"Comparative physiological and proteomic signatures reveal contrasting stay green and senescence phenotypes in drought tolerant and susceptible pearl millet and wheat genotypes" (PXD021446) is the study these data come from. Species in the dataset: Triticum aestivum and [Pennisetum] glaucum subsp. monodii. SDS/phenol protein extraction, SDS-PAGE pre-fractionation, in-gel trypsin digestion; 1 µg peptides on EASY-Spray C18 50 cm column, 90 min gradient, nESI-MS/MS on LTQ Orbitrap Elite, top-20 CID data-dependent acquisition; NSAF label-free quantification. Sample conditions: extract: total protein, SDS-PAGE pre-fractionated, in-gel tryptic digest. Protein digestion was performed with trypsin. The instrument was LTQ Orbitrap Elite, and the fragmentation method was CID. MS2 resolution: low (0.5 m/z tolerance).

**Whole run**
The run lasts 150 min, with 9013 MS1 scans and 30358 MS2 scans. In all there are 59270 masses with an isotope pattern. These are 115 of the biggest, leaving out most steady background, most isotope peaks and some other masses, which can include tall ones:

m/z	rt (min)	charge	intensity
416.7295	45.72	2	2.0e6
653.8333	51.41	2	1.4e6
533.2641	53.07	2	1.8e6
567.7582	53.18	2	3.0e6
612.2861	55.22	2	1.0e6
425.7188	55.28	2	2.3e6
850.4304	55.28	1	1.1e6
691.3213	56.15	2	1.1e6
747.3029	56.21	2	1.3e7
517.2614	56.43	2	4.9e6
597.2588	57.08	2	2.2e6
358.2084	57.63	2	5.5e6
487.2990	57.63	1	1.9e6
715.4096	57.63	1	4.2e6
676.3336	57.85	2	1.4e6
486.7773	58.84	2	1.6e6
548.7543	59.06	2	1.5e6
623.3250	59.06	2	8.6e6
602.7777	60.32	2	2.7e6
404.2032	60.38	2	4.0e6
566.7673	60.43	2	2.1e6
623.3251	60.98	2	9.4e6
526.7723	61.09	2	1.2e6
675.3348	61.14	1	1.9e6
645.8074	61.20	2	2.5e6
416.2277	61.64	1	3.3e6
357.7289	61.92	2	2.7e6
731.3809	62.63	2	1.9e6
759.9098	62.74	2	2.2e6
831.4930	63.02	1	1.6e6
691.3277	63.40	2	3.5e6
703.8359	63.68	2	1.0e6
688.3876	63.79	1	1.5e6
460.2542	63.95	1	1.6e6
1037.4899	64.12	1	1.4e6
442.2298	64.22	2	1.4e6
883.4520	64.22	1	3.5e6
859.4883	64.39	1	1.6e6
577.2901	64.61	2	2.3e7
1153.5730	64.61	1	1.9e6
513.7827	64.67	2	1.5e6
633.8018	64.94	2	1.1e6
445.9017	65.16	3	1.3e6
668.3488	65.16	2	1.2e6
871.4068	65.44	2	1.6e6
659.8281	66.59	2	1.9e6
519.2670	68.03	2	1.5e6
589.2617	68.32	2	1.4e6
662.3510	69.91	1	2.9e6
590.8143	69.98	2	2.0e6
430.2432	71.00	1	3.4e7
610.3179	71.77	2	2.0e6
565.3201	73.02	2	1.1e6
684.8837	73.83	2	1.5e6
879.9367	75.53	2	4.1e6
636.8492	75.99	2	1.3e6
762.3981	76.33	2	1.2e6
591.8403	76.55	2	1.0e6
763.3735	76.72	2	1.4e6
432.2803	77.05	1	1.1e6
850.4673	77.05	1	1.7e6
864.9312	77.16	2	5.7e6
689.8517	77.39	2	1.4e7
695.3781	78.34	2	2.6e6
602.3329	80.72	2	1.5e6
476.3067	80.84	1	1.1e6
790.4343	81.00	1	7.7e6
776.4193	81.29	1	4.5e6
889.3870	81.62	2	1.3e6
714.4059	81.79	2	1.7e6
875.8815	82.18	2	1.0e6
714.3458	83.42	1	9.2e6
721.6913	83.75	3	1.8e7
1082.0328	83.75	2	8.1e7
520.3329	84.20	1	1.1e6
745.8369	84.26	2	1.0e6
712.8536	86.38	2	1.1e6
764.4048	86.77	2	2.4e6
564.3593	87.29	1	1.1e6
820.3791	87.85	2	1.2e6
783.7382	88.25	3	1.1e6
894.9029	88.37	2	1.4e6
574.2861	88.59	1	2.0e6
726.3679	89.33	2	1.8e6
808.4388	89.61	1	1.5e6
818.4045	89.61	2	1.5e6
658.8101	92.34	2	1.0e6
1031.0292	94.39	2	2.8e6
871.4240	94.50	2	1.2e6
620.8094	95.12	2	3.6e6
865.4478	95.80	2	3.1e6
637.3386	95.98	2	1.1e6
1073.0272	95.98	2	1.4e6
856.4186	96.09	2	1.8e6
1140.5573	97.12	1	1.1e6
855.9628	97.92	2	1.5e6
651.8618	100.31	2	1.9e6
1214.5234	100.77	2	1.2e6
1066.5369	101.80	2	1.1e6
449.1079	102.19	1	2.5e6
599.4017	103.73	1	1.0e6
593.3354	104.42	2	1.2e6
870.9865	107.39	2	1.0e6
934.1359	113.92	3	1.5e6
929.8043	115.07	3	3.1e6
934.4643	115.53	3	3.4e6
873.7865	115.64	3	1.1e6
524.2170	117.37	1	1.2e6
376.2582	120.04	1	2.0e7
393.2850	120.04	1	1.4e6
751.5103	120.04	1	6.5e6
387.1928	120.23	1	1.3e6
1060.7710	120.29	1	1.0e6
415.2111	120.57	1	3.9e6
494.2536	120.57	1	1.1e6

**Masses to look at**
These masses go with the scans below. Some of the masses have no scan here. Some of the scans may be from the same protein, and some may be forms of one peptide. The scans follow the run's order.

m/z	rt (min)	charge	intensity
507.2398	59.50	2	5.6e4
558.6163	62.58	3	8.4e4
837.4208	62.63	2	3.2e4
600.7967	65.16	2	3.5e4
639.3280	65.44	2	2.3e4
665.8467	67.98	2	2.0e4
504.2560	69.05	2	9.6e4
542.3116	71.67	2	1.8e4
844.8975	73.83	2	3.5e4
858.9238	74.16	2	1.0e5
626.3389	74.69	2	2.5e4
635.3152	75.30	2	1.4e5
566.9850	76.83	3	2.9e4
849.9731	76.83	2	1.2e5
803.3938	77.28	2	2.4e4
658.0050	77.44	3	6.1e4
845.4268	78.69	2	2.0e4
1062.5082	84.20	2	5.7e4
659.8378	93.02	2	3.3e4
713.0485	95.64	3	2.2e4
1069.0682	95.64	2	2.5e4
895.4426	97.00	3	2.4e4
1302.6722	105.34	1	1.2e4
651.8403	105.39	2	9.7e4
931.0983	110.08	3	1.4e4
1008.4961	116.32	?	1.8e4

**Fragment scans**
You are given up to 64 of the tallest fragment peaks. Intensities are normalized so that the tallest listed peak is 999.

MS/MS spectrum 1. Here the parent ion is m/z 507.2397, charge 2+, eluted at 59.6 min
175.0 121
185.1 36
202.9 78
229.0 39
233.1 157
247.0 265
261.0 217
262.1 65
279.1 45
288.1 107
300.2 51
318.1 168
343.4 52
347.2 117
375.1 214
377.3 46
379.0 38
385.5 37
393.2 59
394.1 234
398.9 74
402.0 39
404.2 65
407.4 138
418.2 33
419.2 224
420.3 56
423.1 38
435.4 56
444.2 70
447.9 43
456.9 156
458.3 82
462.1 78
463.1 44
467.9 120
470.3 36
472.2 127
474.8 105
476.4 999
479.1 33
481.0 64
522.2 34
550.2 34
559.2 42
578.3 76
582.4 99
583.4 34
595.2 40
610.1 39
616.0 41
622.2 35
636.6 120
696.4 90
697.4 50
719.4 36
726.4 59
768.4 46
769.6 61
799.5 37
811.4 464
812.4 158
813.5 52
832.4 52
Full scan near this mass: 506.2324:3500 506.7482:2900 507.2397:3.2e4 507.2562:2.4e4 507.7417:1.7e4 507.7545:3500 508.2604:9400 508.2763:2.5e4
Ranked matches:
1. TTDNYMLR [almost certain]
From: Small ribosomal subunit protein eS1 (CFC21_058573, A0A9R1GPJ3, Triticum aestivum)
Assignments: 811.4 (y6), 419.2 (y3), 318.1 (b3), 812.4 (y6 M+1), 456.9 (y7^2), 175.0 (y1 or a2), 288.1 (y2), 582.4 (y4), 696.4 (y5), 726.4 (b6), 420.3 (y3 M+1), 300.2 (b3-H2O), 697.4 (y5 M+1), 595.2 (b5), 185.1 (b2-H2O), 583.4 (y4 M+1)

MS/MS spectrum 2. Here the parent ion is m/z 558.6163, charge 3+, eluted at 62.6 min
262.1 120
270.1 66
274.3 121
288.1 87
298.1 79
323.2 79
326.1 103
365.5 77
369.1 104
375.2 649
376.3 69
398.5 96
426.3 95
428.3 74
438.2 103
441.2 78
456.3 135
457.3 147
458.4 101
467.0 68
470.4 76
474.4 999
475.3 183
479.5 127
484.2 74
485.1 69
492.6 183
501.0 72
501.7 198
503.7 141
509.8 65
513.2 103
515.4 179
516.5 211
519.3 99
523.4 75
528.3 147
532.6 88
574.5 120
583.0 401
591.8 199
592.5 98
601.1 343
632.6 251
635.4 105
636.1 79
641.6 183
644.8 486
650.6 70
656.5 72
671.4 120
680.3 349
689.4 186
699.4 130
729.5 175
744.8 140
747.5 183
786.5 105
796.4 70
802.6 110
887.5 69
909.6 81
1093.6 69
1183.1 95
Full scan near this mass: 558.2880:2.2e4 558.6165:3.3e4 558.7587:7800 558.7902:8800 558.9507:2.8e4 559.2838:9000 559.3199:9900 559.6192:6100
Ranked matches:
1. EGEASDKPIDSAVLSR [almost certain]
From: non-specific serine/threonine protein kinase (CAMPLR22A2D_LOCUS2142, A0A9R1ESM0, Triticum aestivum)
Assignments: 474.4 (y4), 375.2 (y3), 644.8 (y12^2), 680.3 (y13^2), 601.1 (y11^2 or b12^2), 632.6 (y6), 591.8 (b12-H2O^2 or y11-H2O^2), 689.4 (a7), 475.3 (y4 M+1), 747.5 (y7), 729.5 (y7-H2O), 457.3 (y4-NH3), 528.3 (y5-NH3), 744.8 (y14^2), 456.3 (b5-H2O or y4-H2O), 699.4 (b7-H2O), 479.5 (y9^2), 262.1 (y2), 369.1 (b4-H2O), 288.1 (a3), 298.1 (b3-H2O), 470.4 (y9-H2O^2), 796.4 (b8-H2O), 650.6 (b13^2), 376.3 (y3 M+1)

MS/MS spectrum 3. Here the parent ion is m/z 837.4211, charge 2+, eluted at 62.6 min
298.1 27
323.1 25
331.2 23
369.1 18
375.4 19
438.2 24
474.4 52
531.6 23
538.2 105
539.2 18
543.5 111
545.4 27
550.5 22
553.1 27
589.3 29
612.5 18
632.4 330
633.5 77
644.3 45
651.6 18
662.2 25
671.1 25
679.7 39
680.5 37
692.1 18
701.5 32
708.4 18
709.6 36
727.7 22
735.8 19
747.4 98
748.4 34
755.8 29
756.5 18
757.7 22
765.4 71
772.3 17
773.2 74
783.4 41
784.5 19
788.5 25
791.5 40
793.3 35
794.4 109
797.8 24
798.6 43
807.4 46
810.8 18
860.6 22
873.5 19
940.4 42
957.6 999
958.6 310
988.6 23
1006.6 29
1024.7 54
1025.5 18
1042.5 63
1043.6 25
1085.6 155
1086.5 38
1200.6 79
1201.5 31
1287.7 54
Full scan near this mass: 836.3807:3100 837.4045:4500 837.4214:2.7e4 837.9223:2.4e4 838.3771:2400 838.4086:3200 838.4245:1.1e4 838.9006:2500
The same neutral mass as scan 2, in a different charge state and at about the same time. Recurring here: scan 2's y3, y4, y6 and y7.
Ranked matches:
1. EGEASDKPIDSAVLSR [almost certain]
From: non-specific serine/threonine protein kinase (CAMPLR22A2D_LOCUS2142, A0A9R1ESM0, Triticum aestivum)
Assignments: 957.6 (y9), 632.4 (y6), 958.6 (y9 M+1), 1085.6 (y10), 543.5 (y10^2), 747.4 (y7), 1200.6 (b12), 633.5 (y6 M+1), 1042.5 (b10), 1287.7 (y12), 474.4 (y4), 644.3 (y12^2), 1086.5 (y10 M+1), 748.4 (y7 M+1), 1201.5 (b12 M+1), 589.3 (b6), 545.4 (y5), 298.1 (b3-H2O), 1043.6 (b10 M+1), 860.6 (y8), 375.4 (y3)

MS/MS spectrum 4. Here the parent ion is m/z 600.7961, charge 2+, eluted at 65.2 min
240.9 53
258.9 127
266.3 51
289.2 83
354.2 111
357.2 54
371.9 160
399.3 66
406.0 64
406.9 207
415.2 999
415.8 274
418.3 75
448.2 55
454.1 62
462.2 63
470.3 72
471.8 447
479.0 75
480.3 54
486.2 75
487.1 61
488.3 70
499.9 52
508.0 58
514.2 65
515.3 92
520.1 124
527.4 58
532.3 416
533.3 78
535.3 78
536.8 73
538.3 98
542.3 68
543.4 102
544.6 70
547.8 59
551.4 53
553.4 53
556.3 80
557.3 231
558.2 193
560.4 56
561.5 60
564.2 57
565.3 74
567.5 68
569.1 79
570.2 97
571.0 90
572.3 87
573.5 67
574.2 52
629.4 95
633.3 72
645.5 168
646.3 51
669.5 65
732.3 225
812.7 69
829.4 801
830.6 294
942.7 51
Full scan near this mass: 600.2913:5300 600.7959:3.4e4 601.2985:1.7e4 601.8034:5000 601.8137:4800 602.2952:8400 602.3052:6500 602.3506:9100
Ranked matches:
1. EELPSLNENR [almost certain]
From: Nicotinate phosphoribosyltransferase (LOC123123673, A0A3B6N350, Triticum aestivum)
Assignments: 415.2 (y7^2), 829.4 (y7), 471.8 (y8^2), 532.3 (y4), 830.6 (y7 M+1), 732.3 (y6), 645.5 (y5), 371.9 (b3), 258.9 (b2), 354.2 (b3-H2O), 538.3 (b5-H2O), 515.3 (y4-NH3), 289.2 (y2), 556.3 (b5), 533.3 (y4 M+1), 418.3 (y3), 514.2 (y4-H2O), 669.5 (b6)

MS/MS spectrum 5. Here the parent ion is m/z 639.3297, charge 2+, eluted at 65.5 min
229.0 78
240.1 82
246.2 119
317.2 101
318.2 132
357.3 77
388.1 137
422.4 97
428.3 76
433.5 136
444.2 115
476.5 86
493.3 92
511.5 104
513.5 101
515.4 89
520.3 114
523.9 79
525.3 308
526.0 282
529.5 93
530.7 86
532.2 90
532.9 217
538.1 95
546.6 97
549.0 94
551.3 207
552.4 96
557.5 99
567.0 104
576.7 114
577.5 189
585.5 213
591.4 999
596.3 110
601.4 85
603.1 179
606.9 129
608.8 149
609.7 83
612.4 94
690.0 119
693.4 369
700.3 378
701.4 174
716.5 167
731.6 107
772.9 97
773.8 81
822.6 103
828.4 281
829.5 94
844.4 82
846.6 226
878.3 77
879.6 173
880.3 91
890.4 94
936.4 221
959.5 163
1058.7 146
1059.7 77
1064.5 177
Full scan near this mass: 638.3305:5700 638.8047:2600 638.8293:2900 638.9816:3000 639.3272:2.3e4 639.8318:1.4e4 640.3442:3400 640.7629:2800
Ranked matches:
1. EVLGGEAAYAAAR [almost certain]
From: Uncharacterized protein (CFC21_085284, A0A9R1ICQ3, Triticum aestivum)
Assignments: 693.4 (y7), 525.3 (y11^2), 936.4 (y10), 585.5 (b6), 551.3 (y5), 879.6 (y9), 388.1 (y4), 246.2 (y2), 822.6 (y8), 317.2 (y3), 552.4 (y5 M+1), 890.4 (b9), 229.0 (b2), 428.3 (a5)

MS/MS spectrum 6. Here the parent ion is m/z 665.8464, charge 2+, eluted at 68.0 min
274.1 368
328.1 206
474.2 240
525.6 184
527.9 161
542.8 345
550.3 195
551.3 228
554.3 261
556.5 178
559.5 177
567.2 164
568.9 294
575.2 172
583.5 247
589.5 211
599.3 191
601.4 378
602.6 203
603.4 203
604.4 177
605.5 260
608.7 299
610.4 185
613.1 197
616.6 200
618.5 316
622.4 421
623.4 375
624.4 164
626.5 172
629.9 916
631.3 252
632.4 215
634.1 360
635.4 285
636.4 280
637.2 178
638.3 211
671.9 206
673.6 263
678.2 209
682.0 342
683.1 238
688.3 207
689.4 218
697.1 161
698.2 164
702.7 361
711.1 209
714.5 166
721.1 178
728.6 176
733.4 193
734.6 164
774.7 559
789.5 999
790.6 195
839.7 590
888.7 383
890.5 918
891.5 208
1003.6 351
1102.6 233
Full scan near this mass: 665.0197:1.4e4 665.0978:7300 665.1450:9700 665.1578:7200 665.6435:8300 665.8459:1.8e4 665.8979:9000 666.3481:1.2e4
Ranked matches:
1. VEVLTGEEGEIR [almost certain]
From: Peroxidase (CFC21_010484, A0A9R1IV04, Triticum aestivum)
Assignments: 789.5 (y7), 890.5 (y8), 1003.6 (y9), 474.2 (y4), 1102.6 (y10), 891.5 (y8 M+1), 328.1 (b3), 616.6 (y11^2), 790.6 (y7 M+1), 599.3 (b6), 728.6 (b7)

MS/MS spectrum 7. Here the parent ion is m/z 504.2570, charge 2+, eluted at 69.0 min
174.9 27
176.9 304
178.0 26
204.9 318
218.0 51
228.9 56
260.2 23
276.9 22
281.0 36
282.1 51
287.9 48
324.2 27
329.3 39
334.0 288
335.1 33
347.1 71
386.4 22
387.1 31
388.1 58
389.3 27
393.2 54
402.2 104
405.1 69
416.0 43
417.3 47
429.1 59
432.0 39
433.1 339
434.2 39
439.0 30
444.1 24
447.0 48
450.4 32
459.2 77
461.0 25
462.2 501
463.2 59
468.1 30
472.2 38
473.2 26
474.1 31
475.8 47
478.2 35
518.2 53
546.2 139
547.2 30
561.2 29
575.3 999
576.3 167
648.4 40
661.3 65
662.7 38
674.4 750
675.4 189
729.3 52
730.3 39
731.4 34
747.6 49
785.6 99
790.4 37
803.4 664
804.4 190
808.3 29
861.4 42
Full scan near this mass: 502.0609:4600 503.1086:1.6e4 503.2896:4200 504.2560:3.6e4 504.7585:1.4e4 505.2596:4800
Ranked matches:
1. GFEVIDEAK [almost certain]
From: Peroxidase (CFC21_010484, A0A9R1IV04, Triticum aestivum)
Assignments: 575.3 (y5), 674.4 (y6), 803.4 (y7), 462.2 (y4), 433.1 (b4), 204.9 (b2), 176.9 (a2), 334.0 (b3), 804.4 (y7 M+1), 675.4 (y6 M+1), 576.3 (y5 M+1), 546.2 (b5), 402.2 (y7^2), 347.1 (y3), 405.1 (a4), 661.3 (b6), 463.2 (y4 M+1), 518.2 (a5), 861.4 (b8), 434.2 (b4 M+1), 790.4 (b7), 547.2 (b5 M+1), 444.1 (y4-H2O)

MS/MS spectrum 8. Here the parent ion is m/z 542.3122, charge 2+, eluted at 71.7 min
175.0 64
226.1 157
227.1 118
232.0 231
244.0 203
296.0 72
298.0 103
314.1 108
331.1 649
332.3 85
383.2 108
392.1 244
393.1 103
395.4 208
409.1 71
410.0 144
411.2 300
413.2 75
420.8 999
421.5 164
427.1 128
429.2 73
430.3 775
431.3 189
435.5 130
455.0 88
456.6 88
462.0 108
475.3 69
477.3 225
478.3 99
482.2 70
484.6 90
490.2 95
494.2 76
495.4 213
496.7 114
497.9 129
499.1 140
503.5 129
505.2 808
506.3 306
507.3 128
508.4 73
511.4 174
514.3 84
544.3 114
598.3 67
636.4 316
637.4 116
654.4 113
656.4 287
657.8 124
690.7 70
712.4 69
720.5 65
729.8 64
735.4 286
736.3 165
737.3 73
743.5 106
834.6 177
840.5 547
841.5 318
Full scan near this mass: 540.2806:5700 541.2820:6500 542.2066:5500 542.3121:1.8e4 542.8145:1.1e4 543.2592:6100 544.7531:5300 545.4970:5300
Ranked matches:
1. ENPSILVVGR [almost certain]
From: ER membrane protein complex subunit 1 (LOC123180745, A0A3B5ZSP2, Triticum aestivum)
Assignments: 420.8 (y8^2), 430.3 (y4), 331.1 (y3), 840.5 (y8), 841.5 (y8 M+1), 636.4 (b6-H2O), 656.4 (y6), 735.4 (b7-H2O), 232.0 (y2), 244.0 (b2), 431.3 (y4 M+1), 226.1 (b2-H2O), 410.0 (b4-H2O), 637.4 (b6-H2O M+1), 654.4 (b6), 743.5 (y7), 413.2 (y4-NH3), 175.0 (y1)

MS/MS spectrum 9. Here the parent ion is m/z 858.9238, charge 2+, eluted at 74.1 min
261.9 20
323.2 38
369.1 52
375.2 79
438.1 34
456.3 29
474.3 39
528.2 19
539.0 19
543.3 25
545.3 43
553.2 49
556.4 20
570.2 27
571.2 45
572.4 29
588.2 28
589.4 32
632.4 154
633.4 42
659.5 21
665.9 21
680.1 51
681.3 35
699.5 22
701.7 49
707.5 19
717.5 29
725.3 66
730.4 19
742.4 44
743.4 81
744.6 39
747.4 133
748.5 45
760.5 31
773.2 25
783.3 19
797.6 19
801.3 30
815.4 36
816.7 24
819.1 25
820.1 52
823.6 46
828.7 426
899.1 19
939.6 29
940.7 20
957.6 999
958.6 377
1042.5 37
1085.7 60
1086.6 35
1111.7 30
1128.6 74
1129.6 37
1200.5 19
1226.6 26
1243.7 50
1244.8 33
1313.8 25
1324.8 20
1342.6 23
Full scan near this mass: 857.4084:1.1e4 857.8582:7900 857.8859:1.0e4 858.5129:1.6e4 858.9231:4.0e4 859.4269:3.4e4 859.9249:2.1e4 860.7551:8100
Compared with scan 3, the neutral mass is about 43.01 Da heavier. Recurring here: that scan's b6, y3, y5, y6, y7 and y9. Shifted by that mass, divided by the ion's charge: that scan's y10 to 1128.6, y12^2 to 665.9.
Ranked matches:
1. EGEASDK(carb)PIDSAVLSR [highly likely]
From: non-specific serine/threonine protein kinase (CAMPLR22A2D_LOCUS2142, A0A9R1ESM0, Triticum aestivum)
Assignments: 957.6 (y9), 958.6 (y9 M+1), 632.4 (y6), 747.4 (y7), 743.4 (b7-NH3), 375.2 (y3), 1128.6 (y10), 369.1 (b4-H2O), 571.2 (b6-H2O), 748.5 (y7 M+1), 742.4 (b7-H2O), 545.3 (y5), 633.4 (y6 M+1), 1129.6 (y10 M+1), 589.4 (b6), 1111.7 (y10-NH3), 939.6 (y9-H2O), 1342.6 (b13), 665.9 (y12^2), 940.7 (y9-H2O M+1)

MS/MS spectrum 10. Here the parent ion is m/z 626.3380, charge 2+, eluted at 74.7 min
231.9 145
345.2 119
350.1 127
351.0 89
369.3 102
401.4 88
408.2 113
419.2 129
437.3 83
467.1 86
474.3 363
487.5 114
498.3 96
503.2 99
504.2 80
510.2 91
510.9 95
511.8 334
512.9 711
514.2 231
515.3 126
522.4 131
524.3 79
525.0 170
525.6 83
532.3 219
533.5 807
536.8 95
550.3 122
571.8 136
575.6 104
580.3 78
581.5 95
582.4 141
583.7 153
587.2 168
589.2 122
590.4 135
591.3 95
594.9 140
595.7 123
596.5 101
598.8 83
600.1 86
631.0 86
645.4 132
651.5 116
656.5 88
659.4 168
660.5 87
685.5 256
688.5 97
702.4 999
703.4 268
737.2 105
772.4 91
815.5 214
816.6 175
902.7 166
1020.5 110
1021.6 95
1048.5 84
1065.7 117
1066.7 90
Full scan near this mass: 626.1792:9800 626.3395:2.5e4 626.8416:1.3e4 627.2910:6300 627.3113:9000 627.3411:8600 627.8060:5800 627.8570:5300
Ranked matches:
1. SVYSLGK(carb)ELGR [highly likely]
From: non-specific serine/threonine protein kinase (CAMPLR22A2D_LOCUS2142, A0A9R1ESM0, Triticum aestivum)
Assignments: 702.4 (y6), 533.5 (y9^2), 474.3 (y4), 703.4 (y6 M+1), 532.3 (b5-H2O), 815.5 (y7), 645.4 (y5), 419.2 (b4-H2O), 350.1 (b3), 589.2 (b6-H2O), 550.3 (b5), 345.2 (y3), 1065.7 (y9), 408.2 (y7^2), 1020.5 (b9), 1066.7 (y9 M+1), 1048.5 (y9-NH3), 437.3 (b4), 524.3 (y9-H2O^2)

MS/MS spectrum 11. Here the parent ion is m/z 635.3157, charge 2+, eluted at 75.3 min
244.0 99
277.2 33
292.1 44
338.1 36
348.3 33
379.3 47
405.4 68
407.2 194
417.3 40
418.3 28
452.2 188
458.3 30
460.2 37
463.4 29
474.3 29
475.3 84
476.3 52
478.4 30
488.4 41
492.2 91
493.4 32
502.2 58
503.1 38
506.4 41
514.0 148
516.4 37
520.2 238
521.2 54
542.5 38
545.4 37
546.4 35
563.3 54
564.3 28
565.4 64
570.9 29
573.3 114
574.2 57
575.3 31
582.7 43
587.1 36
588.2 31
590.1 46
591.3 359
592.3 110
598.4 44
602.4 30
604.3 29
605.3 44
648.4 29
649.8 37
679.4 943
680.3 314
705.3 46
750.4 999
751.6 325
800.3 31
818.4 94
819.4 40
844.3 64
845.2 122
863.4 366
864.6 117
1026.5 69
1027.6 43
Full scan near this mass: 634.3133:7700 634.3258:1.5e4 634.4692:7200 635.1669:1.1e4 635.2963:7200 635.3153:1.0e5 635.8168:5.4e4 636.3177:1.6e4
Ranked matches:
1. DGAYLAGGINYR [almost certain]
From: Peroxidase (CFC21_010484, A0A9R1IV04, Triticum aestivum)
Assignments: 750.4 (y7), 679.4 (y6), 863.4 (y8), 591.3 (b6), 751.6 (y7 M+1), 680.3 (y6 M+1), 520.2 (b5), 407.2 (b4), 452.2 (y3), 514.0 (y9^2), 864.6 (y8 M+1), 573.3 (b6-H2O), 592.3 (b6 M+1), 244.0 (b3), 818.4 (b9), 492.2 (a5), 1026.5 (y9), 565.4 (y4), 502.2 (b5-H2O), 574.2 (b6-H2O M+1), 521.2 (b5 M+1), 563.3 (a6), 705.3 (b8), 605.3 (y5-NH3), 1027.6 (y9 M+1), 819.4 (b9 M+1), 338.1 (y2), 800.3 (b9-H2O), 648.4 (b7)

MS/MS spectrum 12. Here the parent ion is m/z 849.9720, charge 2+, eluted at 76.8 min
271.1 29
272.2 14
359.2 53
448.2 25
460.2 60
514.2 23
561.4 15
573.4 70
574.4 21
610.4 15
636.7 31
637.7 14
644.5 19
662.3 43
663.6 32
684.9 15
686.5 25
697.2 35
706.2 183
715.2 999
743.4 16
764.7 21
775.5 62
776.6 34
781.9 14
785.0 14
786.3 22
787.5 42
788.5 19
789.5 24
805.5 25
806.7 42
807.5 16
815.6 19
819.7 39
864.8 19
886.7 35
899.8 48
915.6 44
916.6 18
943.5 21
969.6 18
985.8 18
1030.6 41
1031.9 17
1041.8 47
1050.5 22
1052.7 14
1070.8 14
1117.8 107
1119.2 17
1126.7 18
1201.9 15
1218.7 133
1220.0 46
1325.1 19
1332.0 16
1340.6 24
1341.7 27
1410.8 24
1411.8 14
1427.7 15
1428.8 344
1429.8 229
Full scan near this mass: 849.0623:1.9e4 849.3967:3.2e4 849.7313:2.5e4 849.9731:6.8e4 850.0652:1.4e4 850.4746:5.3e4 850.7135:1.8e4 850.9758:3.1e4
Ranked matches:
1. K(carb)VPLTSDQTLLTSPR [about even]
2. (carb)-KVPLTSDQTLLTSPR [less likely]
The site of the modification is ambiguous.
From: Peroxidase (CFC21_010484, A0A9R1IV04, Triticum aestivum)
Assignments, assuming the first: 715.2 (y13^2), 1428.8 (y13), 1429.8 (y13 M+1), 706.2 (y13-H2O^2 or b13-NH3^2), 1218.7 (y11), 1117.8 (y10), 573.4 (y5), 460.2 (y4), 359.2 (y3), 915.6 (y8), 787.5 (y7), 1030.6 (y9), 271.1 (b2), 686.5 (y6), 1340.6 (b12), 574.4 (y5 M+1), 788.5 (y7 M+1), 916.6 (y8 M+1)

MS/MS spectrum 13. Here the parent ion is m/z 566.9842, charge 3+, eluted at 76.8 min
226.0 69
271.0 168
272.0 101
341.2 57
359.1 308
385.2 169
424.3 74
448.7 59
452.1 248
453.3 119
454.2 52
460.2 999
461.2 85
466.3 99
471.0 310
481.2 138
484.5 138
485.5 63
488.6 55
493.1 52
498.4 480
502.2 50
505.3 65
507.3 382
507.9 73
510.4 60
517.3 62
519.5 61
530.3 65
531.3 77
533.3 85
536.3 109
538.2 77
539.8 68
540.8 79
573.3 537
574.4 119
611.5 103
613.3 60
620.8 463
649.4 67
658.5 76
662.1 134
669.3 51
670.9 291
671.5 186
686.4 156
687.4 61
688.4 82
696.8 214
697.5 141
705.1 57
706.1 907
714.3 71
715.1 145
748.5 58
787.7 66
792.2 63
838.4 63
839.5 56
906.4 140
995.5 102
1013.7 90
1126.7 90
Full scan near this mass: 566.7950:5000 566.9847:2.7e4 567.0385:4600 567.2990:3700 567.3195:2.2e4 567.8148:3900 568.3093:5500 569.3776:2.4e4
Ranked matches:
1. K(carb)VPLTSDQTLLTSPR [more likely than not]
2. (carb)-KVPLTSDQTLLTSPR [less likely]
The site of the modification is ambiguous.
From: Peroxidase (CFC21_010484, A0A9R1IV04, Triticum aestivum)
Assignments, assuming the first: 460.2 (y4), 573.3 (y5), 498.4 (b9-H2O^2), 620.8 (b11^2), 507.3 (b9^2), 359.1 (y3), 670.9 (b12^2), 385.2 (y7-H2O^2), 271.0 (b2), 686.4 (y6), 715.1 (y13^2), 481.2 (b4), 574.4 (y5 M+1), 611.5 (b11-H2O^2), 995.5 (b9-H2O), 461.2 (y4 M+1), 714.3 (b13^2), 687.4 (y6 M+1), 341.2 (y3-H2O)

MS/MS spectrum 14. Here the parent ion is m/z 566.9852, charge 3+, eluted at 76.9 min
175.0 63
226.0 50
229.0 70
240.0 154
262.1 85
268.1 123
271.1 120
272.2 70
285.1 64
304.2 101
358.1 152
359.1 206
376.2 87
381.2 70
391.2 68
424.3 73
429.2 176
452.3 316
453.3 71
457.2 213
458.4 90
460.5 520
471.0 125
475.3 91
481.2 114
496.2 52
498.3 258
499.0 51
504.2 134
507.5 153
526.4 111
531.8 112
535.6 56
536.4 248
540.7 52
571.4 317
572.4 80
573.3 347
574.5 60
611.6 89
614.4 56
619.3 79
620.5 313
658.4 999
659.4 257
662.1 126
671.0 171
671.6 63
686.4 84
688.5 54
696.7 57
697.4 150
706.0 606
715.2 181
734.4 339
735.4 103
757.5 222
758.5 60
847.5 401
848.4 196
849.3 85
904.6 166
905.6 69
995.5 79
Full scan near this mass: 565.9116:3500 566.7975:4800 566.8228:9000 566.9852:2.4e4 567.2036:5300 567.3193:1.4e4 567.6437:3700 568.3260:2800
Ranked matches:
1. K(carb)VPLTSDQTLLTSPR [more likely than not]
2. (carb)-KVPLTSDQTLLTSPR [less likely]
The site of the modification is ambiguous.
From: Peroxidase (CFC21_010484, A0A9R1IV04, Triticum aestivum)
Assignments, assuming the first: 460.5 (y4), 573.3 (y5), 620.5 (b11^2), 498.3 (b9-H2O^2), 457.2 (b8^2), 359.1 (y3), 715.2 (y13^2), 671.0 (b12^2), 507.5 (b9^2), 271.1 (b2), 481.2 (b4), 686.4 (y6), 995.5 (b9-H2O), 175.0 (y1), 574.5 (y5 M+1)

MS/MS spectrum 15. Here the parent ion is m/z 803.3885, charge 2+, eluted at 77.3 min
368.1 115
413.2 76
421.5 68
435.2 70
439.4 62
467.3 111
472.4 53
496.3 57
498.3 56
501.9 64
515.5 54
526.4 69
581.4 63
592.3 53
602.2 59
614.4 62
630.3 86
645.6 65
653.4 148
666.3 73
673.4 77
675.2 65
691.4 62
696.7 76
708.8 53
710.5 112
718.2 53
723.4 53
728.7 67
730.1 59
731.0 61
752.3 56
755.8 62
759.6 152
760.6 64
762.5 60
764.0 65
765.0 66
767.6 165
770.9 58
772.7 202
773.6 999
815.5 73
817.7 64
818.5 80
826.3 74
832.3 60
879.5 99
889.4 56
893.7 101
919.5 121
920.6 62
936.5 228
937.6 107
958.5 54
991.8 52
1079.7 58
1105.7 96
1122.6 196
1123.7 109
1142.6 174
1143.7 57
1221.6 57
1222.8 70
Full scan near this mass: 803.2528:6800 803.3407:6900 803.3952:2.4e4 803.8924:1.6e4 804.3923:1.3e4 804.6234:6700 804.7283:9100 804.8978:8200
Ranked matches:
1. QGAQVWGGDDK(carb)FVR [highly likely]
From: Eukaryotic translation initiation factor 3 subunit B (CFC21_074040, A0A9R1HMF5, Triticum aestivum)
Assignments: 936.5 (y8), 1122.6 (y9), 653.4 (b6-NH3), 919.5 (y8-NH3), 368.1 (b4-NH3), 467.3 (b5-NH3), 1123.7 (y9 M+1), 937.6 (y8 M+1), 879.5 (y7), 421.5 (y3), 920.6 (y8-NH3 M+1), 1221.6 (y10), 592.3 (y4)

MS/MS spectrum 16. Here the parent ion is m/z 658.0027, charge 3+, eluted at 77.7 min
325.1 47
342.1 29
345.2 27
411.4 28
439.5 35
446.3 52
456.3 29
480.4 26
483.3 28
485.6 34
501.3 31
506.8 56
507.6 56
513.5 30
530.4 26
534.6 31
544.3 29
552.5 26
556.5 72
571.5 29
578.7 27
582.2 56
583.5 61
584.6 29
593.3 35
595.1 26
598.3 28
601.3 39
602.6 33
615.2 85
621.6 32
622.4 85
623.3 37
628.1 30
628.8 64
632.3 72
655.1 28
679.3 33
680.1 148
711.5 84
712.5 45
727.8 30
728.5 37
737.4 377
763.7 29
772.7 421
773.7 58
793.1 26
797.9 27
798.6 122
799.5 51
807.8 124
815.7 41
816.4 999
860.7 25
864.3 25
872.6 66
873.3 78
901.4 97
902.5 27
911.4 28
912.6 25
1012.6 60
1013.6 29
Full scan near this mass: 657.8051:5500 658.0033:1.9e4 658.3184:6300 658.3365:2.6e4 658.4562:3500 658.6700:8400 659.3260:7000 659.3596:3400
Ranked matches:
1. K(carb)GLSADDMVTLSGAHTIGR [more likely than not]
2. (carb)-KGLSADDMVTLSGAHTIGR [less likely]
The site of the modification is ambiguous.
From: Peroxidase (CFC21_010484, A0A9R1IV04, Triticum aestivum)
Assignments, assuming the first: 772.7 (y15^2), 798.6 (y8), 901.4 (y18^2), 615.2 (b6), 711.5 (y7), 583.5 (y5), 1012.6 (y10), 446.3 (y4), 799.5 (y8 M+1), 584.6 (y5 M+1), 1013.6 (y10 M+1), 345.2 (y3)

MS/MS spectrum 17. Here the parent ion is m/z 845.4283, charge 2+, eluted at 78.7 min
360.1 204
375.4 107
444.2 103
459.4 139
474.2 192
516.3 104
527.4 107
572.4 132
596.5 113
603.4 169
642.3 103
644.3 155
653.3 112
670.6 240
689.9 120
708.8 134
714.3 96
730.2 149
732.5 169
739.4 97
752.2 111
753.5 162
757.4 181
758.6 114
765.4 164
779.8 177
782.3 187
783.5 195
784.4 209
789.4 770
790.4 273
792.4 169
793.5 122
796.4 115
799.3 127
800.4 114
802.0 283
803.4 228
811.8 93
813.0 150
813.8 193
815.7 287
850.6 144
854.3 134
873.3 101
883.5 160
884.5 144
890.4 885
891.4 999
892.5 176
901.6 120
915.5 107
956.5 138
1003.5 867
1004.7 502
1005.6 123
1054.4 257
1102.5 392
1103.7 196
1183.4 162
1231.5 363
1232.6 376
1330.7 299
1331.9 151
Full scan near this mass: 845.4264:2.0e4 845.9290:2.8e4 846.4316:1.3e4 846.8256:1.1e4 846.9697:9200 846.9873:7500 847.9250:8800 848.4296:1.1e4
Relative to scan 6, the neutral mass is about 359.16 Da heavier. Shared peaks include scan 6's y4, y7, y8, y9 and y10.
Ranked matches:
1. MGK(carb)VEVLTGEEGEIR [highly likely]
From: Peroxidase (CFC21_010484, A0A9R1IV04, Triticum aestivum)
Assignments: 890.4 (y8), 1003.5 (y9), 789.4 (y7), 1004.7 (y9 M+1), 1102.5 (y10), 1231.5 (y11), 1330.7 (y12), 790.4 (y7 M+1), 360.1 (b3), 1103.7 (y10 M+1), 474.2 (y4), 732.5 (y6), 883.5 (b8-H2O), 901.6 (b8), 714.3 (y6-H2O)

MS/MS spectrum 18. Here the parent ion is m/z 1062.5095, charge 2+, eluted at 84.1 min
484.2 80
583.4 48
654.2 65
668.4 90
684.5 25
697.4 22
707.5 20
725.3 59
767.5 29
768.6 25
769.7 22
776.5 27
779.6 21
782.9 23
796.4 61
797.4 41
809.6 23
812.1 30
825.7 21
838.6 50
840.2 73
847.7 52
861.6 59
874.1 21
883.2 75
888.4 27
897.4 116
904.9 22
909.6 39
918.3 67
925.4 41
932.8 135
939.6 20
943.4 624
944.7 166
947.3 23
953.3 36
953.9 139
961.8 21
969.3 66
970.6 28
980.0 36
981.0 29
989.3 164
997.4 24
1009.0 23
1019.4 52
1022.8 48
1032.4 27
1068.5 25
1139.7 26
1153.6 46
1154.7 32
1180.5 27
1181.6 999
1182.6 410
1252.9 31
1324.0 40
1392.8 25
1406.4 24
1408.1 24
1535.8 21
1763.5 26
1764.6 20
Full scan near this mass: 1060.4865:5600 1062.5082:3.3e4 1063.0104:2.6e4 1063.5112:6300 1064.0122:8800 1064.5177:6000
Ranked matches:
1. LDRPADGDEVIPGAEEVAAAE [almost certain]
From: Small ribosomal subunit protein eS1 (CFC21_058573, A0A9R1GPJ3, Triticum aestivum)
Assignments: 1181.6 (b11), 943.4 (y10), 1182.6 (b11 M+1), 989.3 (b20^2), 953.9 (b19^2), 668.4 (b6), 969.3 (b9), 725.3 (b7), 1153.6 (a11), 925.4 (y10-H2O), 1068.5 (b10), 697.4 (a7), 1535.8 (b15)

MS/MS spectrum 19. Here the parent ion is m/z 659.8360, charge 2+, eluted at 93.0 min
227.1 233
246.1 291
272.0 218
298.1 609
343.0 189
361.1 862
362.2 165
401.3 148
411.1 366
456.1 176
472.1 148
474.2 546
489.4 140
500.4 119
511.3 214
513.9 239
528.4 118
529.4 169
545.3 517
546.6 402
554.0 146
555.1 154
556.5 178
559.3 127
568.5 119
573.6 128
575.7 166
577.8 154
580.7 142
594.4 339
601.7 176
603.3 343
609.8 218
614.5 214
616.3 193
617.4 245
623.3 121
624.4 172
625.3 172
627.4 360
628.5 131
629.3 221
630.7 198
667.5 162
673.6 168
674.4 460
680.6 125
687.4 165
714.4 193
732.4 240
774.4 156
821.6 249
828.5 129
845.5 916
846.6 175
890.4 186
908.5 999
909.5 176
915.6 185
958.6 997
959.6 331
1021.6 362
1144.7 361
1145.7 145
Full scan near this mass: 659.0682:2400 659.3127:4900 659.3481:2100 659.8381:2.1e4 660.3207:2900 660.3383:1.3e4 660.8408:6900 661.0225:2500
Ranked matches:
1. (ac)-ALAISM(ox)EAIDAR [almost certain]
From: Eukaryotic translation initiation factor 3 subunit B (CFC21_074040, A0A9R1HMF5, Triticum aestivum)
Assignments: 908.5 (y8), 958.6 (b9), 845.5 (b8), 361.1 (y3), 298.1 (b3), 474.2 (y4), 545.3 (y5), 674.4 (y6), 546.6 (y10^2), 411.1 (b4 or y7^2), 1021.6 (y9), 1144.7 (b11), 627.4 (b6-H2O), 603.3 (y11^2), 959.6 (b9 M+1), 246.1 (y2), 821.6 (y7), 227.1 (b2), 511.3 (y9^2), 890.4 (y8-H2O), 909.5 (y8 M+1), 846.6 (b8 M+1), 362.2 (y3 M+1), 774.4 (b7), 1145.7 (b11 M+1), 628.5 (b6-H2O M+1), 528.4 (y5-NH3)

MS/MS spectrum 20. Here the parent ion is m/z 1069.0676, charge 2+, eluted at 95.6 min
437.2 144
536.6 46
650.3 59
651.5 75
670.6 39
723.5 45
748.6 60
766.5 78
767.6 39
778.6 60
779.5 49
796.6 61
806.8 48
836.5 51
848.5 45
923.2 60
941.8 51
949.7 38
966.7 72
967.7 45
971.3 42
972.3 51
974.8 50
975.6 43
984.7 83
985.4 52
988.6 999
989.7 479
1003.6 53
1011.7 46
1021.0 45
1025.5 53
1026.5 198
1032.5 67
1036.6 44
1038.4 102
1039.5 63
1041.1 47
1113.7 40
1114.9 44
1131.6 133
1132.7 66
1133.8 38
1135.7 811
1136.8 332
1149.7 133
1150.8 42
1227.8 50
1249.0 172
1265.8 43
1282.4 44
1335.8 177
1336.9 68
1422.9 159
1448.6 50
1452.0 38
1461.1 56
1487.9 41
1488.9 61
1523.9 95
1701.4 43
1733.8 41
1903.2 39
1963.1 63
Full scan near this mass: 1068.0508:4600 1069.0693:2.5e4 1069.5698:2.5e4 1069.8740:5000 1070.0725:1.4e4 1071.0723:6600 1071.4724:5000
Ranked matches:
1. EIEK(carb)ATSSIFPLQNVYVR [highly likely]
From: Small ribosomal subunit protein eS1 (CFC21_058573, A0A9R1GPJ3, Triticum aestivum)
Assignments: 988.6 (y8), 1135.7 (y9), 989.7 (y8 M+1), 1136.8 (y9 M+1), 1335.8 (y11), 1249.0 (y10), 1422.9 (y12), 437.2 (y3), 1131.6 (b10-H2O), 1149.7 (b10), 1523.9 (y13), 984.7 (b9-H2O), 1336.9 (y11 M+1), 1963.1 (b17), 778.6 (y6), 650.3 (y5), 1150.8 (b10 M+1), 1487.9 (b13)

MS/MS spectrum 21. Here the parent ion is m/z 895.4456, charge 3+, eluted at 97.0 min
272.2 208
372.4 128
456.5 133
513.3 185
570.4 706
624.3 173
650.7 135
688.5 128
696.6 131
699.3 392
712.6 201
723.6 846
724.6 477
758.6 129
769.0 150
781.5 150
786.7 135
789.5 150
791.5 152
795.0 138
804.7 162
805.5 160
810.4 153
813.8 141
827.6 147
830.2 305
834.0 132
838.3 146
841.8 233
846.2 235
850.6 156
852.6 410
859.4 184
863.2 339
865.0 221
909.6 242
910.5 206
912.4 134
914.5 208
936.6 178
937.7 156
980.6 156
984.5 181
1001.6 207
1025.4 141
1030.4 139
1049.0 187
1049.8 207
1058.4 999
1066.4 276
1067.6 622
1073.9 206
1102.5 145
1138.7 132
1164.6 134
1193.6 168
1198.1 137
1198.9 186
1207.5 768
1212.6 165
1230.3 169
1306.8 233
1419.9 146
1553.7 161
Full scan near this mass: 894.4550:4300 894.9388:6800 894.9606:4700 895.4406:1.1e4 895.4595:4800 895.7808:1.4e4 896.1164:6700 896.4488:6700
Ranked matches:
1. LIDFSPGEK(carb)YLITYSSQEPSNPR [highly likely]
From: Eukaryotic translation initiation factor 3 subunit B (CFC21_074040, A0A9R1HMF5, Triticum aestivum)
Assignments: 1058.4 (b18^2), 1207.5 (b21^2), 570.4 (y5), 699.3 (y6), 1306.8 (b11), 272.2 (y2), 914.5 (y8), 1001.6 (y9), 859.4 (b8), 984.5 (y9-NH3 or b17-H2O^2), 1193.6 (b10), 810.4 (y7-NH3), 827.6 (y7), 1419.9 (b12), 1030.4 (b9), 1198.1 (b21-H2O^2), 1164.6 (y10)

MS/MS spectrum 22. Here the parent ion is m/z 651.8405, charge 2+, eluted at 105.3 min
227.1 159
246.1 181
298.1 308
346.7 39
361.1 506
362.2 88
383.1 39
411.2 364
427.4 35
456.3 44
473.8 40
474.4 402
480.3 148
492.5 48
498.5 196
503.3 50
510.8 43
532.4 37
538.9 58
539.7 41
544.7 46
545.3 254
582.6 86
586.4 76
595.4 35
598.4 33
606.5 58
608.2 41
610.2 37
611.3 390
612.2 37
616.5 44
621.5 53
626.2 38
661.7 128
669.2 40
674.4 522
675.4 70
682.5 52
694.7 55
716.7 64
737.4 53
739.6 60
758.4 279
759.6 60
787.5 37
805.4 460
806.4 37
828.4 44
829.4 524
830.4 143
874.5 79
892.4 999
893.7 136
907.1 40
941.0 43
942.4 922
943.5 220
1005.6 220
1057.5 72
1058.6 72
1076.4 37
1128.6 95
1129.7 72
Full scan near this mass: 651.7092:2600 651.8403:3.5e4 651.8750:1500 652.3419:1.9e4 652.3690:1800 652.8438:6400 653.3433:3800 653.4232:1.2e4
Relative to scan 19, this peptide measures about 15.99 Da lighter. The peaks in common include scan 19's b2, b3, y2, y3, y4, y5 and y6. Moved by the same mass: scan 19's b7 to 758.4, b8 to 829.4, b9 to 942.4, b11 to 1128.6, y7 to 805.4.
Ranked matches:
1. (ac)-ALAISMEAIDAR [almost certain]
From: Eukaryotic translation initiation factor 3 subunit B (CFC21_074040, A0A9R1HMF5, Triticum aestivum)
Assignments: 892.4 (y8), 942.4 (b9), 829.4 (b8), 674.4 (y6), 361.1 (y3), 805.4 (y7), 474.4 (y4), 611.3 (b6-H2O), 411.2 (b4), 298.1 (b3), 758.4 (b7), 545.3 (y5), 943.5 (b9 M+1), 1005.6 (y9), 498.5 (b5), 246.1 (y2), 227.1 (b2), 480.3 (b5-H2O), 830.4 (b8 M+1), 1128.6 (b11), 362.2 (y3 M+1), 874.5 (y8-H2O), 1057.5 (b10), 1129.7 (b11 M+1), 675.4 (y6 M+1), 759.6 (b7 M+1), 538.9 (y10^2), 503.3 (y9^2), 456.3 (y4-H2O), 612.2 (b6-H2O M+1), 806.4 (y7 M+1), 595.4 (y11^2)

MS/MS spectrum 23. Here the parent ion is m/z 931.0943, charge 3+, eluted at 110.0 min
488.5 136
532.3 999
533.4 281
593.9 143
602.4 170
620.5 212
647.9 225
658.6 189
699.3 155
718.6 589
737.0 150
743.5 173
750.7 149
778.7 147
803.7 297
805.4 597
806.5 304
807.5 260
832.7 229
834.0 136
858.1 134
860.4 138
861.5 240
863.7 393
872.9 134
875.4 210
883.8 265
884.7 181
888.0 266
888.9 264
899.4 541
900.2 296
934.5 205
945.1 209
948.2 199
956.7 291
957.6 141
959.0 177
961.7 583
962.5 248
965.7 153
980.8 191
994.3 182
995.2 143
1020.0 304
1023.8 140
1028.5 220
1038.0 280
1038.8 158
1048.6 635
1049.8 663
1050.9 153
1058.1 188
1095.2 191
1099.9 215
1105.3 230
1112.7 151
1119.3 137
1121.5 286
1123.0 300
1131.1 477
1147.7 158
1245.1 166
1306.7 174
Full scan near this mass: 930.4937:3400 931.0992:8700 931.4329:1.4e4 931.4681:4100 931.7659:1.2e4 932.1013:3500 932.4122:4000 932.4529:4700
Ranked matches:
1. (carb)-DFKGSADDFTTGGNMGVSGVSWPIFR [less likely]
2. DFK(carb)GSADDFTTGGNMGVSGVSWPIFR [less likely]
The site of the modification is ambiguous.
From: Eukaryotic translation initiation factor 3 subunit B (CFC21_074040, A0A9R1HMF5, Triticum aestivum), if the peptide is right
Assignments, assuming the first: 532.3 (y4), 1048.6 (y9), 805.4 (y6), 718.6 (y5), 961.7 (y8), 806.5 (y6 M+1), 533.4 (y4 M+1), 883.8 (y17^2), 962.5 (y8 M+1), 861.5 (b8-H2O), 994.3 (b20^2), 1147.7 (y10)

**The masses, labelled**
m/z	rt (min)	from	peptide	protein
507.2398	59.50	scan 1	TTDNYMLR	Small ribosomal subunit protein eS1 (A0A9R1GPJ3)
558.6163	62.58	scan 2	EGEASDKPIDSAVLSR	non-specific serine/threonine protein kinase (A0A9R1ESM0)
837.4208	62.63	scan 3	EGEASDKPIDSAVLSR	non-specific serine/threonine protein kinase (A0A9R1ESM0)
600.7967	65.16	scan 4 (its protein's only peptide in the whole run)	EELPSLNENR	Nicotinate phosphoribosyltransferase (A0A3B6N350) (rests on one peptide)
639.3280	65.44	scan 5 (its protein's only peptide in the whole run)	EVLGGEAAYAAAR	Uncharacterized protein (A0A9R1ICQ3) (rests on one peptide)
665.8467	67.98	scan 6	VEVLTGEEGEIR	Peroxidase (A0A9R1IV04)
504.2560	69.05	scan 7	GFEVIDEAK	Peroxidase (A0A9R1IV04)
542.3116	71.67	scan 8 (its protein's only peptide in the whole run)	ENPSILVVGR	ER membrane protein complex subunit 1 (A0A3B5ZSP2) (rests on one peptide)
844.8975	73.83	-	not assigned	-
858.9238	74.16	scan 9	EGEASDK(carb)PIDSAVLSR	non-specific serine/threonine protein kinase (A0A9R1ESM0)
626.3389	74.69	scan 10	SVYSLGK(carb)ELGR	non-specific serine/threonine protein kinase (A0A9R1ESM0)
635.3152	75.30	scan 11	DGAYLAGGINYR	Peroxidase (A0A9R1IV04)
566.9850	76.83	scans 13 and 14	K(carb)VPLTSDQTLLTSPR (site uncertain)	Peroxidase (A0A9R1IV04)
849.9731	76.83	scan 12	K(carb)VPLTSDQTLLTSPR (site uncertain)	Peroxidase (A0A9R1IV04)
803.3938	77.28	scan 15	QGAQVWGGDDK(carb)FVR	Eukaryotic translation initiation factor 3 subunit B (A0A9R1HMF5)
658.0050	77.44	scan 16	K(carb)GLSADDMVTLSGAHTIGR (site uncertain)	Peroxidase (A0A9R1IV04)
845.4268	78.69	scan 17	MGK(carb)VEVLTGEEGEIR	Peroxidase (A0A9R1IV04)
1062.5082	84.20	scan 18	LDRPADGDEVIPGAEEVAAAE	Small ribosomal subunit protein eS1 (A0A9R1GPJ3)
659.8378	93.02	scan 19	(ac)-ALAISM(ox)EAIDAR	Eukaryotic translation initiation factor 3 subunit B (A0A9R1HMF5)
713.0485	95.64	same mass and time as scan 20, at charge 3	EIEK(carb)ATSSIFPLQNVYVR	Small ribosomal subunit protein eS1 (A0A9R1GPJ3)
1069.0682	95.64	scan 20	EIEK(carb)ATSSIFPLQNVYVR	Small ribosomal subunit protein eS1 (A0A9R1GPJ3)
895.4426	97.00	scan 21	LIDFSPGEK(carb)YLITYSSQEPSNPR	Eukaryotic translation initiation factor 3 subunit B (A0A9R1HMF5)
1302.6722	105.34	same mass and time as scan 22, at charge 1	(ac)-ALAISMEAIDAR	Eukaryotic translation initiation factor 3 subunit B (A0A9R1HMF5)
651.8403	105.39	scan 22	(ac)-ALAISMEAIDAR	Eukaryotic translation initiation factor 3 subunit B (A0A9R1HMF5)
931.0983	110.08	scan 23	(carb)-DFKGSADDFTTGGNMGVSGVSWPIFR (only a guess)	Eukaryotic translation initiation factor 3 subunit B (A0A9R1HMF5), if the peptide is right
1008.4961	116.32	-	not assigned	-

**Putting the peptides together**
- Scans 1, 18 and 20: 3 peptides of Small ribosomal subunit protein eS1 (CFC21_058573, A0A9R1GPJ3, Triticum aestivum). These scans cover residues 129-136, 196-213 and 243-263 of its 263 residues.
- Scans 2, 3, 9 and 10: 2 peptides of non-specific serine/threonine protein kinase (CAMPLR22A2D_LOCUS2142, A0A9R1ESM0, Triticum aestivum). These scans cover residues 83-93 and 345-360 of its 541 residues.
- Scans 6, 7, 11, 12, 13, 14, 16 and 17: 6 peptides of Peroxidase (CFC21_010484, A0A9R1IV04, Triticum aestivum). These scans cover residues 109-117, 140-151, 189-207, 278-292 and 318-332 of its 341 residues.
- Scans 15, 19, 21 and 22: 3 peptides of Eukaryotic translation initiation factor 3 subunit B (CFC21_074040, A0A9R1HMF5, Triticum aestivum). These scans cover residues 2-13, 235-248 and 259-281 of its 721 residues. Scan 23 may belong here too.